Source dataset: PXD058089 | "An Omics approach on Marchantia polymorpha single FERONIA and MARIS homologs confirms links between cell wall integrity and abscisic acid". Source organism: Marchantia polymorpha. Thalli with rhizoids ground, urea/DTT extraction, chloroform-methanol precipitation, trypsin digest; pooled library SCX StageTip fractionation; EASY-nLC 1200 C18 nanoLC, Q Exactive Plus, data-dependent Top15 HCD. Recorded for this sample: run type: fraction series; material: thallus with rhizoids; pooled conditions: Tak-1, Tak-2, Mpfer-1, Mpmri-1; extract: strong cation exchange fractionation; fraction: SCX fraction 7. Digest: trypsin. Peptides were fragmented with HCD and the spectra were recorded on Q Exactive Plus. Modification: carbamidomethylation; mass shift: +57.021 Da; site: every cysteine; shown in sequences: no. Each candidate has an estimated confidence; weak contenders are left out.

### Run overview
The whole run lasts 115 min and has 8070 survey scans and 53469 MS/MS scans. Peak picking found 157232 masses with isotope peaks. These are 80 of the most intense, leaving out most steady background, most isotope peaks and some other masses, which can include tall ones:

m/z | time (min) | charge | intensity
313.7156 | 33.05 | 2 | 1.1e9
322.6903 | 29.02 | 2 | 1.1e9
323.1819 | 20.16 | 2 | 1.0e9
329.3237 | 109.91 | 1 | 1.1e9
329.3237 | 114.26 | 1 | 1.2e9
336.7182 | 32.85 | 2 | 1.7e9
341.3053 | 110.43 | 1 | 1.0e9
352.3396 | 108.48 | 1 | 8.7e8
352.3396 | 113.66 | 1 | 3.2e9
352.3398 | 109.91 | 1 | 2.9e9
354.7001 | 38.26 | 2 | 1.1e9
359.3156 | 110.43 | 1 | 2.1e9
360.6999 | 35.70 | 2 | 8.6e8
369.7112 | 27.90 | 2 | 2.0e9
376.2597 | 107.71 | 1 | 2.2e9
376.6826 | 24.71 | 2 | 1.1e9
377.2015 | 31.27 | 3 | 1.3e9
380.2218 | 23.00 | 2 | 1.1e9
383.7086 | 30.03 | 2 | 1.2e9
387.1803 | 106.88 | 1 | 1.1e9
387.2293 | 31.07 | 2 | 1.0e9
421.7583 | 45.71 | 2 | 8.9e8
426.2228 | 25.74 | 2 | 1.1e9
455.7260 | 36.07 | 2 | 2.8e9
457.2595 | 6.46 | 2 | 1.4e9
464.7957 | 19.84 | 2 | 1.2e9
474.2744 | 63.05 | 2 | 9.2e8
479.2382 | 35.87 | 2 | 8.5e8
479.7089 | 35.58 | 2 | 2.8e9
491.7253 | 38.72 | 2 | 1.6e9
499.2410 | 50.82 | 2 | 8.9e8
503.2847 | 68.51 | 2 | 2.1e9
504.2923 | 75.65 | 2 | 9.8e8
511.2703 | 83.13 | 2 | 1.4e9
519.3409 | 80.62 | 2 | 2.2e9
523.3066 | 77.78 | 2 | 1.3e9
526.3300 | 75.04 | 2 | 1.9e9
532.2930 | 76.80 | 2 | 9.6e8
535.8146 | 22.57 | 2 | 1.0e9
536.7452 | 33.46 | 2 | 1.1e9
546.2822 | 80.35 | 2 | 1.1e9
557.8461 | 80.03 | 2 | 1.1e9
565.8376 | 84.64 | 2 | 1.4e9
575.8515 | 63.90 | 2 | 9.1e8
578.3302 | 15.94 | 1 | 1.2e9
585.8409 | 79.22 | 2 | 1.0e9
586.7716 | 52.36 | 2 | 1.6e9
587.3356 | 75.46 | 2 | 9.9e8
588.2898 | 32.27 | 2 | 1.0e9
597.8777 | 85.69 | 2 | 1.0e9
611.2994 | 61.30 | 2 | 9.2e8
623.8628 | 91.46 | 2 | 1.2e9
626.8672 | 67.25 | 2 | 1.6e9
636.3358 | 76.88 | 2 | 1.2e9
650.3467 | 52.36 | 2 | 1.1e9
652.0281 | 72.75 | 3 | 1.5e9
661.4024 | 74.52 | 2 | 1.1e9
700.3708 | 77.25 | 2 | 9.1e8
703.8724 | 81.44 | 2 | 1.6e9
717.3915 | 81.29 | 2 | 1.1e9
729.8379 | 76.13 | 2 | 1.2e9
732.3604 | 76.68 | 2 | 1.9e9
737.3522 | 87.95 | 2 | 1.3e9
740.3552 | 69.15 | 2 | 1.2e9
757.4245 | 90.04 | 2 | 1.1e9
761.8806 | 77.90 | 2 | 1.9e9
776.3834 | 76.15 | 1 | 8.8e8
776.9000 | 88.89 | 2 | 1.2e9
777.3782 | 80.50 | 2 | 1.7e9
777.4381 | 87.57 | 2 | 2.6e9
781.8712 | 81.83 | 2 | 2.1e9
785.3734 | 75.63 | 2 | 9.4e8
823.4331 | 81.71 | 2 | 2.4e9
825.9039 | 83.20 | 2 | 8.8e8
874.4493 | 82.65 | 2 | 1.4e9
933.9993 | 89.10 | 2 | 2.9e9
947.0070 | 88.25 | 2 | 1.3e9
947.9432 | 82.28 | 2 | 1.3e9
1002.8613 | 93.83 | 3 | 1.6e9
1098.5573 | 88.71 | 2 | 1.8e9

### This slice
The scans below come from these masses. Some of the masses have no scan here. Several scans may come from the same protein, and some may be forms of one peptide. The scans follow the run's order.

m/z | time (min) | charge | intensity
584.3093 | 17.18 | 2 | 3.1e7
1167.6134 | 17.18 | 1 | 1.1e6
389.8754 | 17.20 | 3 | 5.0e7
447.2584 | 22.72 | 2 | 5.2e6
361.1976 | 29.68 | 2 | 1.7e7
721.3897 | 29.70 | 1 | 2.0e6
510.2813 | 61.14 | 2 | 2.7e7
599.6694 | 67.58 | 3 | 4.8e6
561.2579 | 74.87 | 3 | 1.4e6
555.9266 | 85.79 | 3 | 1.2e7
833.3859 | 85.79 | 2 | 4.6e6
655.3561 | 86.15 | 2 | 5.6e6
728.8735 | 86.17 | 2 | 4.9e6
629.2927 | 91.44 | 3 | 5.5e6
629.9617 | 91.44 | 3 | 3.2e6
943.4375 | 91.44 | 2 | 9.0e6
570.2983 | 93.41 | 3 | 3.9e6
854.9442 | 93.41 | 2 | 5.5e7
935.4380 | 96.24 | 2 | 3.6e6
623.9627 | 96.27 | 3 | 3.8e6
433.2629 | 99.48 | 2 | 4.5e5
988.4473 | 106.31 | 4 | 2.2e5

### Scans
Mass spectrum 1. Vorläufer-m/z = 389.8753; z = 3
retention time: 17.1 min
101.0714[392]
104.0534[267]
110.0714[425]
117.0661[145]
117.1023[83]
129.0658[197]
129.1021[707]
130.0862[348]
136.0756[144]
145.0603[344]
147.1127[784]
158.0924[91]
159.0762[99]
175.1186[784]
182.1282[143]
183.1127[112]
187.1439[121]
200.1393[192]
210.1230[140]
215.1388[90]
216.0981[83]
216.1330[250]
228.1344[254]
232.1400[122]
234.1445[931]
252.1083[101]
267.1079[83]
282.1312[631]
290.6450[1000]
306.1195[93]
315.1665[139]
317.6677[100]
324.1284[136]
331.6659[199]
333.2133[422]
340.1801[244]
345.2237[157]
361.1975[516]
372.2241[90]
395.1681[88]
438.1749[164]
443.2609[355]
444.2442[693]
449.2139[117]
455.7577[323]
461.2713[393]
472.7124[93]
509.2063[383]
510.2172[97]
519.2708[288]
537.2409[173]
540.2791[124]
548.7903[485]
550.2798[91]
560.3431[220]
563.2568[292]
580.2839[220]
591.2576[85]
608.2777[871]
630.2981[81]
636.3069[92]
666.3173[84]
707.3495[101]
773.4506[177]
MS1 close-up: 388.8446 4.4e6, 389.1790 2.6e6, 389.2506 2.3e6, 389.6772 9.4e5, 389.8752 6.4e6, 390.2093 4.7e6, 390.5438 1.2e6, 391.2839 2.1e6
Interpreted peaks:
* 147.1127 = y1+ +K
* 234.1445 = y2+ +S
* 333.2133 = y3+ +V
* 461.2713 = y4+ +Q
* 560.3431 = y5+ +V
* 773.4506 = y7+ +NV
* 455.7577 = y8++ +H
* 548.7903 = y10++ +GE
* 129.0658 = b2+ +AG
* 395.1681 = b4+ +EH
* 509.2063 = b5+ +N
* 608.2777 = b6+ +V
* 707.3495 = b7+ +V
* 129.1021 = y1-H2O+
* 130.0862 = y1-NH3+
* 216.1330 = y2-H2O+
* 443.2609 = y4-H2O+
* 444.2442 = y4-NH3+
* 540.2791 = y10-NH3++
* 591.2576 = b6-NH3+
* 101.0714 = a2+
* 580.2839 = a6+
* 200.1393 = internal-VQ-CO
* 228.1344 = internal-VQ
* 252.1083 = internal-HN
* 267.1079 = internal-EH
* 306.1195 = internal-GEH-H2O
* 315.1665 = internal-QVS
* 324.1284 = internal-GEH
* 438.1749 = internal-GEHN
* 110.0714 = Imm-H
Candidate: AGEHNVVQVSK, 0.99

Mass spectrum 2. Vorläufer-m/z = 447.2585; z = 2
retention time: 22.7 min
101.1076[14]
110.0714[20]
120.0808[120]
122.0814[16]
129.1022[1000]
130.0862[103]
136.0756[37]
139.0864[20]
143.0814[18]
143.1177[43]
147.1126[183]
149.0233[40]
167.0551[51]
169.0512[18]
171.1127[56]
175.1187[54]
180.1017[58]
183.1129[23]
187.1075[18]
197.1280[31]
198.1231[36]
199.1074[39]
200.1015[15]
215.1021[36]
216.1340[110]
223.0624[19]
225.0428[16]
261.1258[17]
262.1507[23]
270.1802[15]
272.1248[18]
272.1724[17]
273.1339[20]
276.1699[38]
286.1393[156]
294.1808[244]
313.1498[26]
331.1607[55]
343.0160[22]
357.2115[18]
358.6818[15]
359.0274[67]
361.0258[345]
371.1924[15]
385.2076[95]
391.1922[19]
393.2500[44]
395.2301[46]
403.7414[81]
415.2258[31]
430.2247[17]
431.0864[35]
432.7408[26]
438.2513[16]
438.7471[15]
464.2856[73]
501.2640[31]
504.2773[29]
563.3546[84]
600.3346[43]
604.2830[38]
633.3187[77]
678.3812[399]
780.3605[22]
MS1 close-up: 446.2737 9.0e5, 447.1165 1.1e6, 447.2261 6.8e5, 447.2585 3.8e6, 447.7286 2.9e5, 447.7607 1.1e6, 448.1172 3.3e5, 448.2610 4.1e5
Interpreted peaks:
* 147.1126 = y1+ +K
* 294.1808 = y2+ +F
* 393.2500 = y3+ +V
* 464.2856 = y4+ +A
* 563.3546 = y5+ +V
* 678.3812 = y6+ +D
* 403.7414 = y7++ +K
* 216.1340 = b2+ +SK
* 331.1607 = b3+ +D
* 430.2247 = b4+ +V
* 501.2640 = b5+ +A
* 600.3346 = b6+ +V
* 129.1022 = y1-H2O+
* 130.0862 = y1-NH3+
* 276.1699 = y2-H2O+
* 395.2301 = y7-NH3++
* 198.1231 = b2-H2O+
* 199.1074 = b2-NH3+
* 313.1498 = b3-H2O+
* 438.2513 = prec-H2O++
* 438.7471 = prec-NH3++
* 270.1802 = internal-VAV
* 286.1393 = internal-DVA
* 385.2076 = internal-DVAV
* 101.1076 = Imm-K
* 120.0808 = Imm-F
Candidate: SKDVAVFK, 0.99

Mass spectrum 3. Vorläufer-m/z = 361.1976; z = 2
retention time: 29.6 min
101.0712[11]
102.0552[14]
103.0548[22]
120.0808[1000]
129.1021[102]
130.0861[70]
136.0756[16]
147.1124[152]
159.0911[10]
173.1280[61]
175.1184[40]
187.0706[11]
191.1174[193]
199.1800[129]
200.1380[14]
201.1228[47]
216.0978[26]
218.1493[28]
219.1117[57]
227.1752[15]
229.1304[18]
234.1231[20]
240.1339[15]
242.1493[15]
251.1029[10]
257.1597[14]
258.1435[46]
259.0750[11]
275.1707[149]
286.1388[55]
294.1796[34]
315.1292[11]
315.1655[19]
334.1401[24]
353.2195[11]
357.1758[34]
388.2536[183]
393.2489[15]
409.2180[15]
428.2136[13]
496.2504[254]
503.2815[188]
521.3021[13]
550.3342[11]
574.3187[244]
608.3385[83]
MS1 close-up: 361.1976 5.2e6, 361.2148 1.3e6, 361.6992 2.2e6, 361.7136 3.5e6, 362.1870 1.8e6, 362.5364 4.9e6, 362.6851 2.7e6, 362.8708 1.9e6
Interpreted peaks:
* 147.1124 = y1+ +K
* 218.1493 = y2+ +A
* 275.1707 = y3+ +G
* 388.2536 = y4+ +I
* 503.2815 = y5+ +D
* 574.3187 = y6+ +A
* 219.1117 = b2+ +FA
* 334.1401 = b3+ +D
* 129.1021 = y1-H2O+
* 130.0861 = y1-NH3+
* 200.1380 = y2-H2O+
* 201.1228 = y2-NH3+
* 257.1597 = y3-H2O+
* 258.1435 = y3-NH3+
* 191.1174 = a2+
* 187.0706 = internal-AD
* 242.1493 = internal-IGA
* 286.1388 = internal-DIG
* 357.1758 = internal-ADIG
* 120.0808 = Imm-F
Candidate: FADIGAK, 0.99

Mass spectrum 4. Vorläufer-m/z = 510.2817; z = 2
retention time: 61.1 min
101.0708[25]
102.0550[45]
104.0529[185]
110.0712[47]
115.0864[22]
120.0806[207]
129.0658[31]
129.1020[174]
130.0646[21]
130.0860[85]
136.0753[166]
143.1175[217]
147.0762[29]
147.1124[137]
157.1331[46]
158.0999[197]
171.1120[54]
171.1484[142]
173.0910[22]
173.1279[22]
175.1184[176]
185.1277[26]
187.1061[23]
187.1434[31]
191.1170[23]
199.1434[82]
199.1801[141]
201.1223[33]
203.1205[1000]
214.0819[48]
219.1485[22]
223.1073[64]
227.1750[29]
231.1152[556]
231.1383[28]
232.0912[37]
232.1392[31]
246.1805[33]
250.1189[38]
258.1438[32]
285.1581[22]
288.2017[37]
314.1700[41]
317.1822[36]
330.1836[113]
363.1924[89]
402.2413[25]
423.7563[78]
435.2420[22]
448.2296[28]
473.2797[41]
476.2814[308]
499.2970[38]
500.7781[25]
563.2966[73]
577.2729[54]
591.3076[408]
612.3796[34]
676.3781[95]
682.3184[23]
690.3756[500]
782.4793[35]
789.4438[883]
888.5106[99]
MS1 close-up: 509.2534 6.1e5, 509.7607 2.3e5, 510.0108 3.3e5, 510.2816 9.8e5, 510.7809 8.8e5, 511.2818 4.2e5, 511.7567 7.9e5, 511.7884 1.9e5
Interpreted peaks:
* 175.1184 = y1+ +R
* 476.2814 = y4+ +IST
* 591.3076 = y5+ +D
* 690.3756 = y6+ +V
* 789.4438 = y7+ +V
* 888.5106 = y8+ +V
* 231.1152 = b2+ +MV
* 330.1836 = b3+ +V
* 203.1205 = a2+
* 171.1484 = internal-VV-CO
* 173.1279 = internal-IS-CO
* 199.1434 = internal-VV
* 201.1223 = internal-IS
* 314.1700 = internal-VVD
* 104.0529 = Imm-M
Candidate: MVVVDISTR, 0.99

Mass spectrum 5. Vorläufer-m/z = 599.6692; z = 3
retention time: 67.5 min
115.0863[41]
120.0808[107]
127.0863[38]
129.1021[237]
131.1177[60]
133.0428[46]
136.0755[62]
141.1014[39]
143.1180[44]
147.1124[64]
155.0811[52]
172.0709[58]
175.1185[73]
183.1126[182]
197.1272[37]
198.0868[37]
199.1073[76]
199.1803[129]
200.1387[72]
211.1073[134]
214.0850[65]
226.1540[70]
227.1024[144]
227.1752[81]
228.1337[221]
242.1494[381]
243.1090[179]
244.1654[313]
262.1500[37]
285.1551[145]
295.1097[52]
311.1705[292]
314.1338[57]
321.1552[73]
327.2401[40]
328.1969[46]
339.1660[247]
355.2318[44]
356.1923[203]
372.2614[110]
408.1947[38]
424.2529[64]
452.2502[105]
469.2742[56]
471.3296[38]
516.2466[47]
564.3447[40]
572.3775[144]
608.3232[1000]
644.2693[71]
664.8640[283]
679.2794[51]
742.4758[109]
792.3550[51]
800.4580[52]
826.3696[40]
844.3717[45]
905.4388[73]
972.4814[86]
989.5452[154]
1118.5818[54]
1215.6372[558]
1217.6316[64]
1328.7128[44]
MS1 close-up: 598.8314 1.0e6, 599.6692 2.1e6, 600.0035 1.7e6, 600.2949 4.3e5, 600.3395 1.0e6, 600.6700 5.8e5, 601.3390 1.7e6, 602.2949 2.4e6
Interpreted peaks:
* 147.1124 = y1+ +K
* 244.1654 = y2+ +P
* 372.2614 = y3+ +K
* 471.3296 = y4+ +V
* 572.3775 = y5+ +T
* 742.4758 = y7+ +GI
* 989.5452 = y9+ +SC
* 1118.5818 = y10+ +E
* 1215.6372 = y11+ +P
* 608.3232 = y11++
* 1328.7128 = y12+ +I
* 664.8640 = y12++
* 228.1337 = b2+ +LN
* 285.1551 = b3+ +G
* 356.1923 = b4+ +A
* 469.2742 = b5+ +I
* 129.1021 = y1-H2O+
* 226.1540 = y2-H2O+
* 355.2318 = y3-NH3+
* 211.1073 = b2-NH3+
* 339.1660 = b4-NH3+
* 452.2502 = b5-NH3+
* 564.3447 = b6-H2O+
* 200.1387 = a2+
* 328.1969 = a4+
* 172.0709 = internal-NG
* 199.1073 = internal-PE-CO
* 199.1803 = internal-II-CO
* 227.1024 = internal-PE
* 227.1752 = internal-II
* 242.1494 = internal-GAI
* 243.1090 = internal-NGA
* 314.1338 = internal-PES
* 644.2693 = internal-PESCGI
* 133.0428 = Imm-C(cam)
Candidate: LNGAIIPESCGITVKPK, 0.99

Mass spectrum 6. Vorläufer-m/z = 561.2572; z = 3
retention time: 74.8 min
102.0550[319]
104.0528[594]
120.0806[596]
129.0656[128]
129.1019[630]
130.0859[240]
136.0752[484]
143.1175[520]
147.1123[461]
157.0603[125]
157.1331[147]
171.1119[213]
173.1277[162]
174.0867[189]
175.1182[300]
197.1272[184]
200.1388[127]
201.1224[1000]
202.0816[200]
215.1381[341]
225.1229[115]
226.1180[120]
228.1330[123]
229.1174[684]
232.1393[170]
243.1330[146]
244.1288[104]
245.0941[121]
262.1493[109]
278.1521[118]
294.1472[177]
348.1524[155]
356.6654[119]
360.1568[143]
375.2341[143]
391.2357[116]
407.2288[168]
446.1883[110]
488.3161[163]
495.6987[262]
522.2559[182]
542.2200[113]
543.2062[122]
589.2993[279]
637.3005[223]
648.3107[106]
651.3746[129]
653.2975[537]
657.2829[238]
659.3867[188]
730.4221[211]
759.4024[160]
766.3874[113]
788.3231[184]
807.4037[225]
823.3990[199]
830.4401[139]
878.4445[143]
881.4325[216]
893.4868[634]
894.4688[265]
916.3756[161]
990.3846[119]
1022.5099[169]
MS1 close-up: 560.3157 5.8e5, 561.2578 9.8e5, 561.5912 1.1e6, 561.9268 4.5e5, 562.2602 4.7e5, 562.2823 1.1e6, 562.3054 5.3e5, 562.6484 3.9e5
Interpreted peaks:
* 147.1123 = y1+ +K
* 294.1472 = y2+ +M[Oxidation]
* 407.2288 = y3+ +L
* 522.2559 = y4+ +D
* 653.2975 = y5+ +M
* 766.3874 = y6+ +I
* 823.3990 = y7+ +G
* 202.0816 = b2+ +NS
* 657.2829 = b6+
* 788.3231 = b7+ +M
* 916.3756 = b9+ +AG
* 129.1019 = y1-H2O+
* 130.0859 = y1-NH3+
* 589.2993 = y5-CH4SO+
* 759.4024 = y7-CH4SO+
* 830.4401 = y8-CH4SO+
* 542.2200 = b5-H2O+
* 543.2062 = b5-NH3+
* 174.0867 = a2+
* 360.1568 = internal-IMD
* 446.1883 = internal-SDKD
* 104.0528 = Imm-M
Candidate: NSDKDPMAGIMDLM[Oxidation]K, 0.90; or NSDKDPMAGIM[Oxidation]DLMK, 0.10

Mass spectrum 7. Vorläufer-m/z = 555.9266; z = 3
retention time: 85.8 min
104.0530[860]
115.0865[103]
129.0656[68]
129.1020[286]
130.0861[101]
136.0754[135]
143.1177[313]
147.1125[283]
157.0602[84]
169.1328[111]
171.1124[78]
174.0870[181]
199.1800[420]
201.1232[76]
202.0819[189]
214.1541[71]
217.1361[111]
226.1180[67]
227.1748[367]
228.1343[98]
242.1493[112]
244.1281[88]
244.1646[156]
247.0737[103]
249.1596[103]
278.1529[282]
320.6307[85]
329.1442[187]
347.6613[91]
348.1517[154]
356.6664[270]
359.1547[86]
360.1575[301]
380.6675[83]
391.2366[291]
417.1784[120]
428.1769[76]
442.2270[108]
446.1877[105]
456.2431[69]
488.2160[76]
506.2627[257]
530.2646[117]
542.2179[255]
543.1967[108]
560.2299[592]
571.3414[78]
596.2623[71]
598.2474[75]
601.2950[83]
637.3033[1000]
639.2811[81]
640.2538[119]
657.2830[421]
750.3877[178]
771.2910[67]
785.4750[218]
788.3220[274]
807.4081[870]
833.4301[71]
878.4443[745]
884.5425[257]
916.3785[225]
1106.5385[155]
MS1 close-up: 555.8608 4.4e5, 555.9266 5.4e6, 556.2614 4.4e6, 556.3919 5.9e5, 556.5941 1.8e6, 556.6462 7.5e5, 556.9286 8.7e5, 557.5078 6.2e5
Against scan 6, the neutral mass is about 15.99 Da lighter. Recurring here: scan 6's b2+, b6+, b7+, b9+ and y1+. Moved by the same mass: scan 6's y2+ to 278.1529, y3+ to 391.2366, y4+ to 506.2627, y5+ to 637.3033, y6+ to 750.3877.
Interpreted peaks:
* 147.1125 = y1+ +K
* 278.1529 = y2+ +M
* 391.2366 = y3+ +L
* 506.2627 = y4+ +D
* 637.3033 = y5+ +M
* 750.3877 = y6+ +I
* 807.4081 = y7+ +G
* 878.4443 = y8+ +A
* 1106.5385 = y10+ +PM
* 202.0819 = b2+ +NS
* 560.2299 = b5+ +DKD
* 657.2830 = b6+ +P
* 329.1442 = b6++
* 788.3220 = b7+ +M
* 916.3785 = b9+ +AG
* 129.1020 = y1-H2O+
* 130.0861 = y1-NH3+
* 428.1769 = b4-NH3+
* 542.2179 = b5-H2O+
* 640.2538 = b6-NH3+
* 320.6307 = b6-NH3++
* 771.2910 = b7-NH3+
* 174.0870 = a2+
* 129.0656 = internal-AG
* 143.1177 = internal-GI-CO
* 171.1124 = internal-GI
* 242.1493 = internal-AGI
* 244.1281 = internal-DK
* 247.0737 = internal-MD
* 359.1547 = internal-DKD
* 360.1575 = internal-IMD
* 417.1784 = internal-GIMD
* 446.1877 = internal-SDKD
* 104.0530 = Imm-M
Candidate: NSDKDPMAGIMDLMK, 0.99

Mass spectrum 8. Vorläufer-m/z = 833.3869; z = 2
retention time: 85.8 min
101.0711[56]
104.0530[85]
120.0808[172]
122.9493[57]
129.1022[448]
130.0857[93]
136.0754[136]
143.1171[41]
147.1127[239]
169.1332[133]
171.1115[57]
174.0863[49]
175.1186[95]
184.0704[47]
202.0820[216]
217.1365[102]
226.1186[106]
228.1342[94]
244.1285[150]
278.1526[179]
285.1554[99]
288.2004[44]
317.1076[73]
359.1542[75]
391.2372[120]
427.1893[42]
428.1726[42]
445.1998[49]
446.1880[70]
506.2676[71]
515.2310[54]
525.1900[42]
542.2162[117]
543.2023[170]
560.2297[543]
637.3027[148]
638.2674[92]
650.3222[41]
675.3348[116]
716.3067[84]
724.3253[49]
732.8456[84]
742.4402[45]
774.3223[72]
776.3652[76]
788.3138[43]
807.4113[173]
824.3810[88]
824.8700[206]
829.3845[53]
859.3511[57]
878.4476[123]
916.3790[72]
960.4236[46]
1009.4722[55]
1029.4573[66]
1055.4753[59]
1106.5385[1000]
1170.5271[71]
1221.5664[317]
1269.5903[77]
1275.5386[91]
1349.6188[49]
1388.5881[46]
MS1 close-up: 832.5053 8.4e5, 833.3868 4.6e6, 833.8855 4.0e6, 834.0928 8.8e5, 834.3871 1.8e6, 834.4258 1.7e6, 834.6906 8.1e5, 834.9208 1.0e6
The same neutral mass as scan 7, in a different charge state and at about the same time. Shared peaks include that scan's y1+, y2+, y3+, y4+, y5+, y7+, y8+ and y10+.
Interpreted peaks:
* 147.1127 = y1+ +K
* 278.1526 = y2+ +M
* 391.2372 = y3+ +L
* 506.2676 = y4+ +D
* 637.3027 = y5+ +M
* 807.4113 = y7+ +GI
* 878.4476 = y8+ +A
* 1009.4722 = y9+ +M
* 1106.5385 = y10+ +P
* 1221.5664 = y11+ +D
* 675.3348 = y12++ +K
* 732.8456 = y13++ +D
* 776.3652 = y14++ +S
* 202.0820 = b2+ +NS
* 317.1076 = b3+ +D
* 445.1998 = b4+ +K
* 560.2297 = b5+ +D
* 788.3138 = b7+ +PM
* 859.3511 = b8+ +A
* 916.3790 = b9+ +G
* 1029.4573 = b10+ +I
* 515.2310 = b10++
* 1275.5386 = b12+ +MD
* 638.2674 = b12++
* 129.1022 = y1-H2O+
* 130.0857 = y1-NH3+
* 724.3253 = y13-NH3++
* 184.0704 = b2-H2O+
* 427.1893 = b4-H2O+
* 428.1726 = b4-NH3+
* 542.2162 = b5-H2O+
* 543.2023 = b5-NH3+
* 174.0863 = a2+
* 824.3810 = prec-H2O++
* 824.8700 = prec-NH3++
* 143.1171 = internal-GI-CO
* 171.1115 = internal-GI
* 244.1285 = internal-DK
* 359.1542 = internal-DKD
* 446.1880 = internal-SDKD
* 104.0530 = Imm-M
Candidate: NSDKDPMAGIMDLMK, 0.99

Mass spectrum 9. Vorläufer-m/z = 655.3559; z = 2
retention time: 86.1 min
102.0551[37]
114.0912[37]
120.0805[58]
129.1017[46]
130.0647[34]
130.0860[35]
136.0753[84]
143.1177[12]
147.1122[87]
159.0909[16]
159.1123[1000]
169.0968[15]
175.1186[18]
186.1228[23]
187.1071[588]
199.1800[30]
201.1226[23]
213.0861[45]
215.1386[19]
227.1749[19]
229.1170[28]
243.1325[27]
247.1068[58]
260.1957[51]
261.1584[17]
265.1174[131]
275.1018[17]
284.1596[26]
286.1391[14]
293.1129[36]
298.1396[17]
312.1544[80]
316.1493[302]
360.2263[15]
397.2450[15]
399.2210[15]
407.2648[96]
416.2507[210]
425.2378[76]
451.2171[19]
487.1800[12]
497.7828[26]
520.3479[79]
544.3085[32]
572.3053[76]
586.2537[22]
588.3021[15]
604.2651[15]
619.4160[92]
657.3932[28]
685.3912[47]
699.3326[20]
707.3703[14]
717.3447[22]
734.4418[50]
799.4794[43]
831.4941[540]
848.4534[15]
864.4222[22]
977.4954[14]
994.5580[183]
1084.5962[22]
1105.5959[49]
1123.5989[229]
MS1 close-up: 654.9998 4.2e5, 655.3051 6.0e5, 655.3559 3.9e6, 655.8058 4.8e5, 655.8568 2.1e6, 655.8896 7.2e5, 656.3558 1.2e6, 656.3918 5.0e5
Interpreted peaks:
* 147.1122 = y1+ +K
* 260.1957 = y2+ +L
* 407.2648 = y3+ +F
* 520.3479 = y4+ +L
* 619.4160 = y5+ +V
* 734.4418 = y6+ +D
* 831.4941 = y7+ +P
* 416.2507 = y7++
* 994.5580 = y8+ +Y
* 497.7828 = y8++
* 1123.5989 = y9+ +E
* 187.1071 = b2+ +SV
* 316.1493 = b3+ +E
* 129.1017 = y1-H2O+
* 130.0860 = y1-NH3+
* 1105.5959 = y9-H2O+
* 169.0968 = b2-H2O+
* 298.1396 = b3-H2O+
* 159.1123 = a2+
* 201.1226 = internal-VE-CO
* 213.0861 = internal-PD
* 229.1170 = internal-VE
* 261.1584 = internal-LF
* 265.1174 = internal-EY-CO
* 275.1018 = internal-EY-H2O
* 293.1129 = internal-EY
* 312.1544 = internal-PDV
* 360.2263 = internal-VLF
* 425.2378 = internal-PDVL
* 572.3053 = internal-PDVLF
* 685.3912 = internal-PDVLFL
* 102.0551 = Imm-E
* 120.0805 = Imm-F
* 136.0753 = Imm-Y
Candidate: SVEYPDVLFLK, 0.99

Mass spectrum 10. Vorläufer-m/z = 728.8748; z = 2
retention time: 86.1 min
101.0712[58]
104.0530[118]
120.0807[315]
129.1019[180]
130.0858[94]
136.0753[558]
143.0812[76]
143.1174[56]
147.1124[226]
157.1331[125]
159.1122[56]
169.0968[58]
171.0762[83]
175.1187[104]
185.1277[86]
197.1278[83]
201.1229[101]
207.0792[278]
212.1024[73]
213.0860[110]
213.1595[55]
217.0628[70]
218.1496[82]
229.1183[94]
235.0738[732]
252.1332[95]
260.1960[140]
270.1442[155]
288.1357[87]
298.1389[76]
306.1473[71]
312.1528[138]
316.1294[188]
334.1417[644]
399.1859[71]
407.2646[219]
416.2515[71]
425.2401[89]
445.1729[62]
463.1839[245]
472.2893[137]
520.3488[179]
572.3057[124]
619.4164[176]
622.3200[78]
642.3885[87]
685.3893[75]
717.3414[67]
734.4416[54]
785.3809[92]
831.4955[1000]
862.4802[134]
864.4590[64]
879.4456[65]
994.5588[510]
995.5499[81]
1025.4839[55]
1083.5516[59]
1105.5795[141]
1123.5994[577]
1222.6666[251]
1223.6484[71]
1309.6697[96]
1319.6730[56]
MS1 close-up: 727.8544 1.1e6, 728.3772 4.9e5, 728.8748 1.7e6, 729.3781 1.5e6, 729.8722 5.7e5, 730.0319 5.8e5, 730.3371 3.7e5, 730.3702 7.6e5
Relative to scan 9, the neutral mass is about 147.04 Da heavier. The two peak together, so the shorter may have broken off the longer in the ion source. The peaks in common include that scan's y3+, y4+, y5+, y6+, y7+, y7++, y8+ and y9+. Shifted by that mass: that scan's b2+ to 334.1417 (b3+ here), b3+ to 463.1839 (b4+ here).
Interpreted peaks:
* 147.1124 = y1+ +K
* 260.1960 = y2+ +L
* 407.2646 = y3+ +F
* 520.3488 = y4+ +L
* 619.4164 = y5+ +V
* 734.4416 = y6+ +D
* 831.4955 = y7+ +P
* 416.2515 = y7++
* 994.5588 = y8+ +Y
* 1123.5994 = y9+ +E
* 1222.6666 = y10+ +V
* 235.0738 = b2+ +M[Oxidation]S
* 334.1417 = b3+ +V
* 463.1839 = b4+ +E
* 129.1019 = y1-H2O+
* 130.0858 = y1-NH3+
* 1105.5795 = y9-H2O+
* 171.0762 = b2-CH4SO+
* 217.0628 = b2-H2O+
* 270.1442 = b3-CH4SO+
* 316.1294 = b3-H2O+
* 399.1859 = b4-CH4SO+
* 445.1729 = b4-H2O+
* 207.0792 = a2+
* 306.1473 = a3+
* 201.1229 = internal-VE-CO
* 213.0860 = internal-PD
* 213.1595 = internal-VL
* 229.1183 = internal-VE
* 312.1528 = internal-PDV
* 425.2401 = internal-PDVL
* 572.3057 = internal-PDVLF
* 685.3893 = internal-PDVLFL
* 104.0530 = Imm-M
* 120.0807 = Imm-F
* 136.0753 = Imm-Y
Candidate: M[Oxidation]SVEYPDVLFLK, 0.99

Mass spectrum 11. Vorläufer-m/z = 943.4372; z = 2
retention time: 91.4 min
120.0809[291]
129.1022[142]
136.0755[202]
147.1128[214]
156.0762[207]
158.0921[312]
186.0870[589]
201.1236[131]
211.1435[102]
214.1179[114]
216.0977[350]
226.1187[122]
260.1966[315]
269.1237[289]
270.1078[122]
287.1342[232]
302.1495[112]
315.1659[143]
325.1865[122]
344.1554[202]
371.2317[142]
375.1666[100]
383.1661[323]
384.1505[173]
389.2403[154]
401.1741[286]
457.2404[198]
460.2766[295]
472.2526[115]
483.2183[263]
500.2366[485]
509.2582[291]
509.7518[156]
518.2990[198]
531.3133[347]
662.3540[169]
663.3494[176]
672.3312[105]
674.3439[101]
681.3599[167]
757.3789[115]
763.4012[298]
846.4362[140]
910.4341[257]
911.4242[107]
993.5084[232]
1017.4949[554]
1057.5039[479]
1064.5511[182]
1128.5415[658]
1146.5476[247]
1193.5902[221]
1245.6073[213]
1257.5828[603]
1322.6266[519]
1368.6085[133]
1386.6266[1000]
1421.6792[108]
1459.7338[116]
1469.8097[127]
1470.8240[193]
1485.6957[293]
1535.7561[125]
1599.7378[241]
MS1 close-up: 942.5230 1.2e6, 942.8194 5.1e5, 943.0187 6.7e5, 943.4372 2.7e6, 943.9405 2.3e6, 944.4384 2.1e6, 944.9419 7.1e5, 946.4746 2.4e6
Interpreted peaks:
* 147.1128 = y1+ +K
* 260.1966 = y2+ +I
* 389.2403 = y3+ +E
* 460.2766 = y4+ +A
* 531.3133 = y5+ +A
* 662.3540 = y6+ +M
* 763.4012 = y7+ +T
* 910.4341 = y8+ +M[Oxidation]
* 1057.5039 = y9+ +F
* 1128.5415 = y10+ +A
* 1257.5828 = y11+ +E
* 1386.6266 = y12+ +E
* 1485.6957 = y13+ +V
* 1599.7378 = y14+ +N
* 186.0870 = b2+ +NA
* 287.1342 = b3+ +T
* 401.1741 = b4+ +N
* 129.1022 = y1-H2O+
* 371.2317 = y3-H2O+
* 846.4362 = y8-CH4SO+
* 993.5084 = y9-CH4SO+
* 1193.5902 = y11-CH4SO+
* 1322.6266 = y12-CH4SO+
* 1368.6085 = y12-H2O+
* 269.1237 = b3-H2O+
* 270.1078 = b3-NH3+
* 383.1661 = b4-H2O+
* 384.1505 = b4-NH3+
* 483.2183 = b5-NH3+
* 158.0921 = a2+
* 214.1179 = internal-NV
* 216.0977 = internal-TN
* 315.1659 = internal-TNV
* 375.1666 = internal-TMAA
* 120.0809 = Imm-F
Candidate: NATNVEEAFM[Oxidation]TMAAEIK, 0.99

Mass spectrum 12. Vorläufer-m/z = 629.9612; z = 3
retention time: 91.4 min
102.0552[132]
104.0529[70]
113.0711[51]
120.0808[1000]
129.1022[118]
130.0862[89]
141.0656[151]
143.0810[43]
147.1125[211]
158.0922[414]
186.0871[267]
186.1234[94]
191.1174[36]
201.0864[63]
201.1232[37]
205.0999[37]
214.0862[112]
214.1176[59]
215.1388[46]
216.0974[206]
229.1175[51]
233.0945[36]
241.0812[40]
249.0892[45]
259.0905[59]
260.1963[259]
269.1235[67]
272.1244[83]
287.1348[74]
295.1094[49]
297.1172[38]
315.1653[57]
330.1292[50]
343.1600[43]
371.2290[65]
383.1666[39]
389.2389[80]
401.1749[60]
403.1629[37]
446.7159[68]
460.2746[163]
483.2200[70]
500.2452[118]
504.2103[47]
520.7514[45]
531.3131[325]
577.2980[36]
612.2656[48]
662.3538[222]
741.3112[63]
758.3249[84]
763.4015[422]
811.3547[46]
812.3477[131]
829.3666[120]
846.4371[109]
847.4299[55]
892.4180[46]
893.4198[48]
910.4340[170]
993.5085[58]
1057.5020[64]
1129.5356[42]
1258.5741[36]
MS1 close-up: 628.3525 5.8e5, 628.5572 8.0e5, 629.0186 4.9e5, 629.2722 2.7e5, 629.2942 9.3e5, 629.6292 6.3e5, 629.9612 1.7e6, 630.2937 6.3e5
Interpreted peaks:
* 147.1125 = y1+ +K
* 260.1963 = y2+ +I
* 389.2389 = y3+ +E
* 460.2746 = y4+ +A
* 531.3131 = y5+ +A
* 662.3538 = y6+ +M
* 763.4015 = y7+ +T
* 910.4340 = y8+ +M[Oxidation]
* 1057.5020 = y9+ +F
* 186.0871 = b2+ +NA
* 287.1348 = b3+ +T
* 401.1749 = b4+ +N
* 500.2452 = b5+ +V
* 758.3249 = b7+ +EE
* 829.3666 = b8+ +A
* 129.1022 = y1-H2O+
* 130.0862 = y1-NH3+
* 371.2290 = y3-H2O+
* 846.4371 = y8-CH4SO+
* 892.4180 = y8-H2O+
* 446.7159 = y8-H2O++
* 993.5085 = y9-CH4SO+
* 269.1235 = b3-H2O+
* 383.1666 = b4-H2O+
* 483.2200 = b5-NH3+
* 612.2656 = b6-NH3+
* 811.3547 = b8-H2O+
* 812.3477 = b8-NH3+
* 158.0922 = a2+
* 143.0810 = internal-AA
* 186.1234 = internal-NV-CO
* 201.0864 = internal-EA
* 201.1232 = internal-VE-CO
* 205.0999 = internal-TM-CO
* 214.1176 = internal-NV
* 216.0974 = internal-TN
* 229.1175 = internal-VE
* 233.0945 = internal-TM
* 241.0812 = internal-EE-H2O
* 249.0892 = internal-M[Oxidation]T
* 259.0905 = internal-EE
* 272.1244 = internal-AAE
* 295.1094 = internal-FM[Oxidation]
* 315.1653 = internal-TNV
* 330.1292 = internal-EEA
* 343.1600 = internal-NVE
* 403.1629 = internal-MAAE
* 102.0552 = Imm-E
* 104.0529 = Imm-M
* 120.0808 = Imm-F
* 893.4198 = y8-H2O+ isotope
Candidate: NATNVEEAFM[Oxidation]TMAAEIK with an M+2 precursor, 0.99

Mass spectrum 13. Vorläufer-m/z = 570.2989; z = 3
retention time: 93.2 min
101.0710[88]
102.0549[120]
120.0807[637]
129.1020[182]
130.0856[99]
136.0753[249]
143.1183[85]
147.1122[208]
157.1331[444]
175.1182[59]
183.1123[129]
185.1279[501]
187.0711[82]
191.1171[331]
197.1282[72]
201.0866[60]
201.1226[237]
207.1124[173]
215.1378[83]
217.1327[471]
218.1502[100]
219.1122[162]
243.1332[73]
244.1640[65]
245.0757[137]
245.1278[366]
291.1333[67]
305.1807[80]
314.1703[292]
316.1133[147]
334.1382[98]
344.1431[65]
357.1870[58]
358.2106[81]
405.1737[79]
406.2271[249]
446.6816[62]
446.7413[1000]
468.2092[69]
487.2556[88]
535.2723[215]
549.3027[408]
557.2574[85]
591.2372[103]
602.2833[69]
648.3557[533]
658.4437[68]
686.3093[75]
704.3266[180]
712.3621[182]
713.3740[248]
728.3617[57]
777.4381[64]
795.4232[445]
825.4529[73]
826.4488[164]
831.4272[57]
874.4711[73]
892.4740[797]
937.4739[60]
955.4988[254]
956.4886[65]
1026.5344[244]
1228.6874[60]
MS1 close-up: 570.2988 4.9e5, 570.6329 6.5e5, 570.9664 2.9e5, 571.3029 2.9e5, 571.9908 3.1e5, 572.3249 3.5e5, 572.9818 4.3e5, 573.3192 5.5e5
Interpreted peaks:
* 147.1122 = y1+ +K
* 218.1502 = y2+ +A
* 305.1807 = y3+ +S
* 406.2271 = y4+ +T
* 535.2723 = y5+ +E
* 648.3557 = y6+ +L
* 795.4232 = y7+ +F
* 892.4740 = y8+ +P
* 446.7413 = y8++
* 219.1122 = b2+ +AF
* 405.1737 = b4+ +AD
* 704.3266 = b7+ +EIG
* 129.1020 = y1-H2O+
* 130.0856 = y1-NH3+
* 201.1226 = y2-NH3+
* 874.4711 = y8-H2O+
* 686.3093 = b7-H2O+
* 191.1171 = a2+
* 187.0711 = internal-AD
* 215.1378 = internal-EI-CO
* 217.1327 = internal-PF-CO
* 243.1332 = internal-EI
* 245.0757 = internal-DE
* 245.1278 = internal-PF
* 316.1133 = internal-ADE
* 334.1382 = internal-FAD
* 358.2106 = internal-IPF
* 487.2556 = internal-PFLE
* 102.0549 = Imm-E
* 120.0807 = Imm-F
Candidate: AFADEIGIPFLETSAK, 0.98

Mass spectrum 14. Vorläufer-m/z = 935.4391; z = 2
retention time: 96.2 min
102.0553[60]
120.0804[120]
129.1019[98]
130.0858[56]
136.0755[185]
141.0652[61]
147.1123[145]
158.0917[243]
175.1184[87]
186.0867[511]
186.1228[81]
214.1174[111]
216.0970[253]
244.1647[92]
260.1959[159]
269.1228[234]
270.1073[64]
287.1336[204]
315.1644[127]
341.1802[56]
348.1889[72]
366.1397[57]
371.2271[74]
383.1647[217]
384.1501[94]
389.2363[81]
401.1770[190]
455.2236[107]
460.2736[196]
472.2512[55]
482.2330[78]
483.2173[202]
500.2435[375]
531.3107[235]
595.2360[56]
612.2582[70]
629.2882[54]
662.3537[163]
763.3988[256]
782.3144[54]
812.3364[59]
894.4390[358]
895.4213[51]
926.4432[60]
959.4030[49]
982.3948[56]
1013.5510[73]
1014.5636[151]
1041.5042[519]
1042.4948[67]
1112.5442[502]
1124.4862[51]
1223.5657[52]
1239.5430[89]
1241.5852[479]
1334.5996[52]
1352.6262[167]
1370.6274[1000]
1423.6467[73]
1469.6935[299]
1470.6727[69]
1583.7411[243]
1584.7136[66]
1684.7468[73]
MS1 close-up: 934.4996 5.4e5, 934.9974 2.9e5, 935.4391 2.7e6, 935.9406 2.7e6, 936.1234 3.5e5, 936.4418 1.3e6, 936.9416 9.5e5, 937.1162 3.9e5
Against scan 11, the neutral mass is about 16.00 Da lighter. Recurring here: that scan's b4+, y1+, y2+, y3+, y4+, y5+, y6+ and y7+. Moved by the same mass: that scan's y8+ to 894.4390, y9+ to 1041.5042, y10+ to 1112.5442, y11+ to 1241.5852, y12+ to 1370.6274.
Interpreted peaks:
* 147.1123 = y1+ +K
* 260.1959 = y2+ +I
* 389.2363 = y3+ +E
* 460.2736 = y4+ +A
* 531.3107 = y5+ +A
* 662.3537 = y6+ +M
* 763.3988 = y7+ +T
* 894.4390 = y8+ +M
* 1041.5042 = y9+ +F
* 1112.5442 = y10+ +A
* 1241.5852 = y11+ +E
* 1370.6274 = y12+ +E
* 1469.6935 = y13+ +V
* 1583.7411 = y14+ +N
* 186.0867 = b2+ +NA
* 287.1336 = b3+ +T
* 401.1770 = b4+ +N
* 500.2435 = b5+ +V
* 629.2882 = b6+ +E
* 129.1019 = y1-H2O+
* 130.0858 = y1-NH3+
* 371.2271 = y3-H2O+
* 1223.5657 = y11-H2O+
* 1352.6262 = y12-H2O+
* 269.1228 = b3-H2O+
* 270.1073 = b3-NH3+
* 383.1647 = b4-H2O+
* 384.1501 = b4-NH3+
* 482.2330 = b5-H2O+
* 483.2173 = b5-NH3+
* 612.2582 = b6-NH3+
* 812.3364 = b8-NH3+
* 959.4030 = b9-NH3+
* 158.0917 = a2+
* 472.2512 = a5+
* 186.1228 = internal-NV-CO
* 214.1174 = internal-NV
* 216.0970 = internal-TN
* 315.1644 = internal-TNV
* 102.0553 = Imm-E
* 120.0804 = Imm-F
Candidate: NATNVEEAFMTMAAEIK, 0.99

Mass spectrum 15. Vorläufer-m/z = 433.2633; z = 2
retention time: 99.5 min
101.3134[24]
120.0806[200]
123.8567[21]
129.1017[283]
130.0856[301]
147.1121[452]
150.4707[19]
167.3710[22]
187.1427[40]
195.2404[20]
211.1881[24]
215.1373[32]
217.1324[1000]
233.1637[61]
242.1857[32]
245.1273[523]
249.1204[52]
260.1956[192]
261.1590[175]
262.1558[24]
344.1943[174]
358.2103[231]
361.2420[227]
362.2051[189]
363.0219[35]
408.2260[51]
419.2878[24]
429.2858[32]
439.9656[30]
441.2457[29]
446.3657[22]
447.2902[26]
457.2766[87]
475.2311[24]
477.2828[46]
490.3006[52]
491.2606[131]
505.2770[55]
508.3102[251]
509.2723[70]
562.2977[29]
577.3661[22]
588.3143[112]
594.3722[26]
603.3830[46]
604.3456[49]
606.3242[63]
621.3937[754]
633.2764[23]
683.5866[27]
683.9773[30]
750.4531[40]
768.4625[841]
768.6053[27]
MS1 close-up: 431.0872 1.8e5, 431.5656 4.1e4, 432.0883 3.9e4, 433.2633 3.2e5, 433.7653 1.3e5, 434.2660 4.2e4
Interpreted peaks:
* 147.1121 = y1+ +K
* 260.1956 = y2+ +L
* 361.2420 = y3+ +T
* 508.3102 = y4+ +F
* 358.2103 = b4+
* 505.2770 = b5+ +F
* 606.3242 = b6+ +T
* 129.1017 = y1-H2O+
* 130.0856 = y1-NH3+
* 242.1857 = y2-H2O+
* 490.3006 = y4-H2O+
* 588.3143 = b6-H2O+
* 477.2828 = a5+
* 344.1943 = internal-FTL-H2O
* 362.2051 = internal-FTL
* 120.0806 = Imm-F
Candidate: SAKAFTLK, 0.45

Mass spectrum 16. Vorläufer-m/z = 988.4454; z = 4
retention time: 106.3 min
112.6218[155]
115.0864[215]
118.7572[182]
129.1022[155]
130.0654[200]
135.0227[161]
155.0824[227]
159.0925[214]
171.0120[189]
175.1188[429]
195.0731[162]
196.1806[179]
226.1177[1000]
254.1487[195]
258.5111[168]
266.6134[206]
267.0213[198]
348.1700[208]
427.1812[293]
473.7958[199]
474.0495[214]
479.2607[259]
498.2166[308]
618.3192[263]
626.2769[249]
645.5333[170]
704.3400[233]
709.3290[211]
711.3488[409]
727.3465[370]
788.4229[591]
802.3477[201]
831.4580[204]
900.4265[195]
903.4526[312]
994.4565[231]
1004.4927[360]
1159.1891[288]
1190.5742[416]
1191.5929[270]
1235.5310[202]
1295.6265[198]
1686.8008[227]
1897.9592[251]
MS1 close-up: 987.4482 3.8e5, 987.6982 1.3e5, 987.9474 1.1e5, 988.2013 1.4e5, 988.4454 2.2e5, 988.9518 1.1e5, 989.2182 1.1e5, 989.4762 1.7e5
Interpreted peaks: none made
Candidate: not identified

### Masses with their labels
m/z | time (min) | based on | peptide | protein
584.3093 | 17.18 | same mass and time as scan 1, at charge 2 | AGEHNVVQVSK | Phytocyanin domain-containing protein (A0AAF6B0U7)
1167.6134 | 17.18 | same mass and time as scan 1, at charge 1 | AGEHNVVQVSK | Phytocyanin domain-containing protein (A0AAF6B0U7)
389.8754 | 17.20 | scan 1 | AGEHNVVQVSK | Phytocyanin domain-containing protein (A0AAF6B0U7)
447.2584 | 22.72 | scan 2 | SKDVAVFK | Phytocyanin domain-containing protein (A0AAF6B0U7)
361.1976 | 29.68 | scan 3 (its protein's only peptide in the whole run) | FADIGAK | Dirigent protein (A0A176WAM8) (rests on one peptide)
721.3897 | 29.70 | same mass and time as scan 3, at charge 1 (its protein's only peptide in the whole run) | FADIGAK | Dirigent protein (A0A176WAM8) (rests on one peptide)
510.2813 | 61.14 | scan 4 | MVVVDISTR | Thioredoxin domain-containing protein (A0A176WNK5)
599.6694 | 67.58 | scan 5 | LNGAIIPESCGITVKPK | Calcyclin-binding protein (A0A176WMU5)
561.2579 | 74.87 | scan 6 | NSDKDPMAGIMDLM[Oxidation]K (site uncertain) | Calcyclin-binding protein (A0A176WMU5)
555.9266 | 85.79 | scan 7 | NSDKDPMAGIMDLMK | Calcyclin-binding protein (A0A176WMU5)
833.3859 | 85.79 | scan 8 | NSDKDPMAGIMDLMK | Calcyclin-binding protein (A0A176WMU5)
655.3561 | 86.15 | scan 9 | SVEYPDVLFLK | Thioredoxin domain-containing protein (A0A176WNK5)
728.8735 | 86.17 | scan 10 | M[Oxidation]SVEYPDVLFLK | Thioredoxin domain-containing protein (A0A176WNK5)
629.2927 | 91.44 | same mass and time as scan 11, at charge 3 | NATNVEEAFM[Oxidation]TMAAEIK | Uncharacterized protein (A0A176WT31)
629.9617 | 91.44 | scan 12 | NATNVEEAFM[Oxidation]TMAAEIK with an M+2 precursor | Uncharacterized protein (A0A176WT31)
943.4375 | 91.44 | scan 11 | NATNVEEAFM[Oxidation]TMAAEIK | Uncharacterized protein (A0A176WT31)
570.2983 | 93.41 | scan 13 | AFADEIGIPFLETSAK | Uncharacterized protein (A0A176WT31)
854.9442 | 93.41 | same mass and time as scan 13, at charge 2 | AFADEIGIPFLETSAK | Uncharacterized protein (A0A176WT31)
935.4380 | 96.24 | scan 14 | NATNVEEAFMTMAAEIK | Uncharacterized protein (A0A176WT31)
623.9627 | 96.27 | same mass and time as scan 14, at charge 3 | NATNVEEAFMTMAAEIK | Uncharacterized protein (A0A176WT31)
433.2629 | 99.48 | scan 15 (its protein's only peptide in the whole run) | SAKAFTLK (only a guess) | Protein kinase domain-containing protein (A0A176W1D1), if the peptide is right (rests on one peptide)
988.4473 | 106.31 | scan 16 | unknown | -

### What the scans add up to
- Scans 1 and 2: 2 peptides of Phytocyanin domain-containing protein (Mp_3g14680, A0AAF6B0U7). These scans cover residues 59-66 and 69-79 of its 130 residues.
- Scans 4, 9 and 10: 3 peptides of Thioredoxin domain-containing protein (AXG93_2528s1030, A0A176WNK5). These scans cover residues 114-122 and 137-148 of its 209 residues.
- Scans 5, 6, 7 and 8: 2 peptides of Calcyclin-binding protein (AXG93_1593s1530, A0A176WMU5). These scans cover residues 223-239 and 268-282 of its 318 residues.
- Scans 11, 12, 13 and 14: 2 peptides of Uncharacterized protein (AXG93_1154s1290, A0A176WT31). These scans cover residues 138-170 of its 243 residues.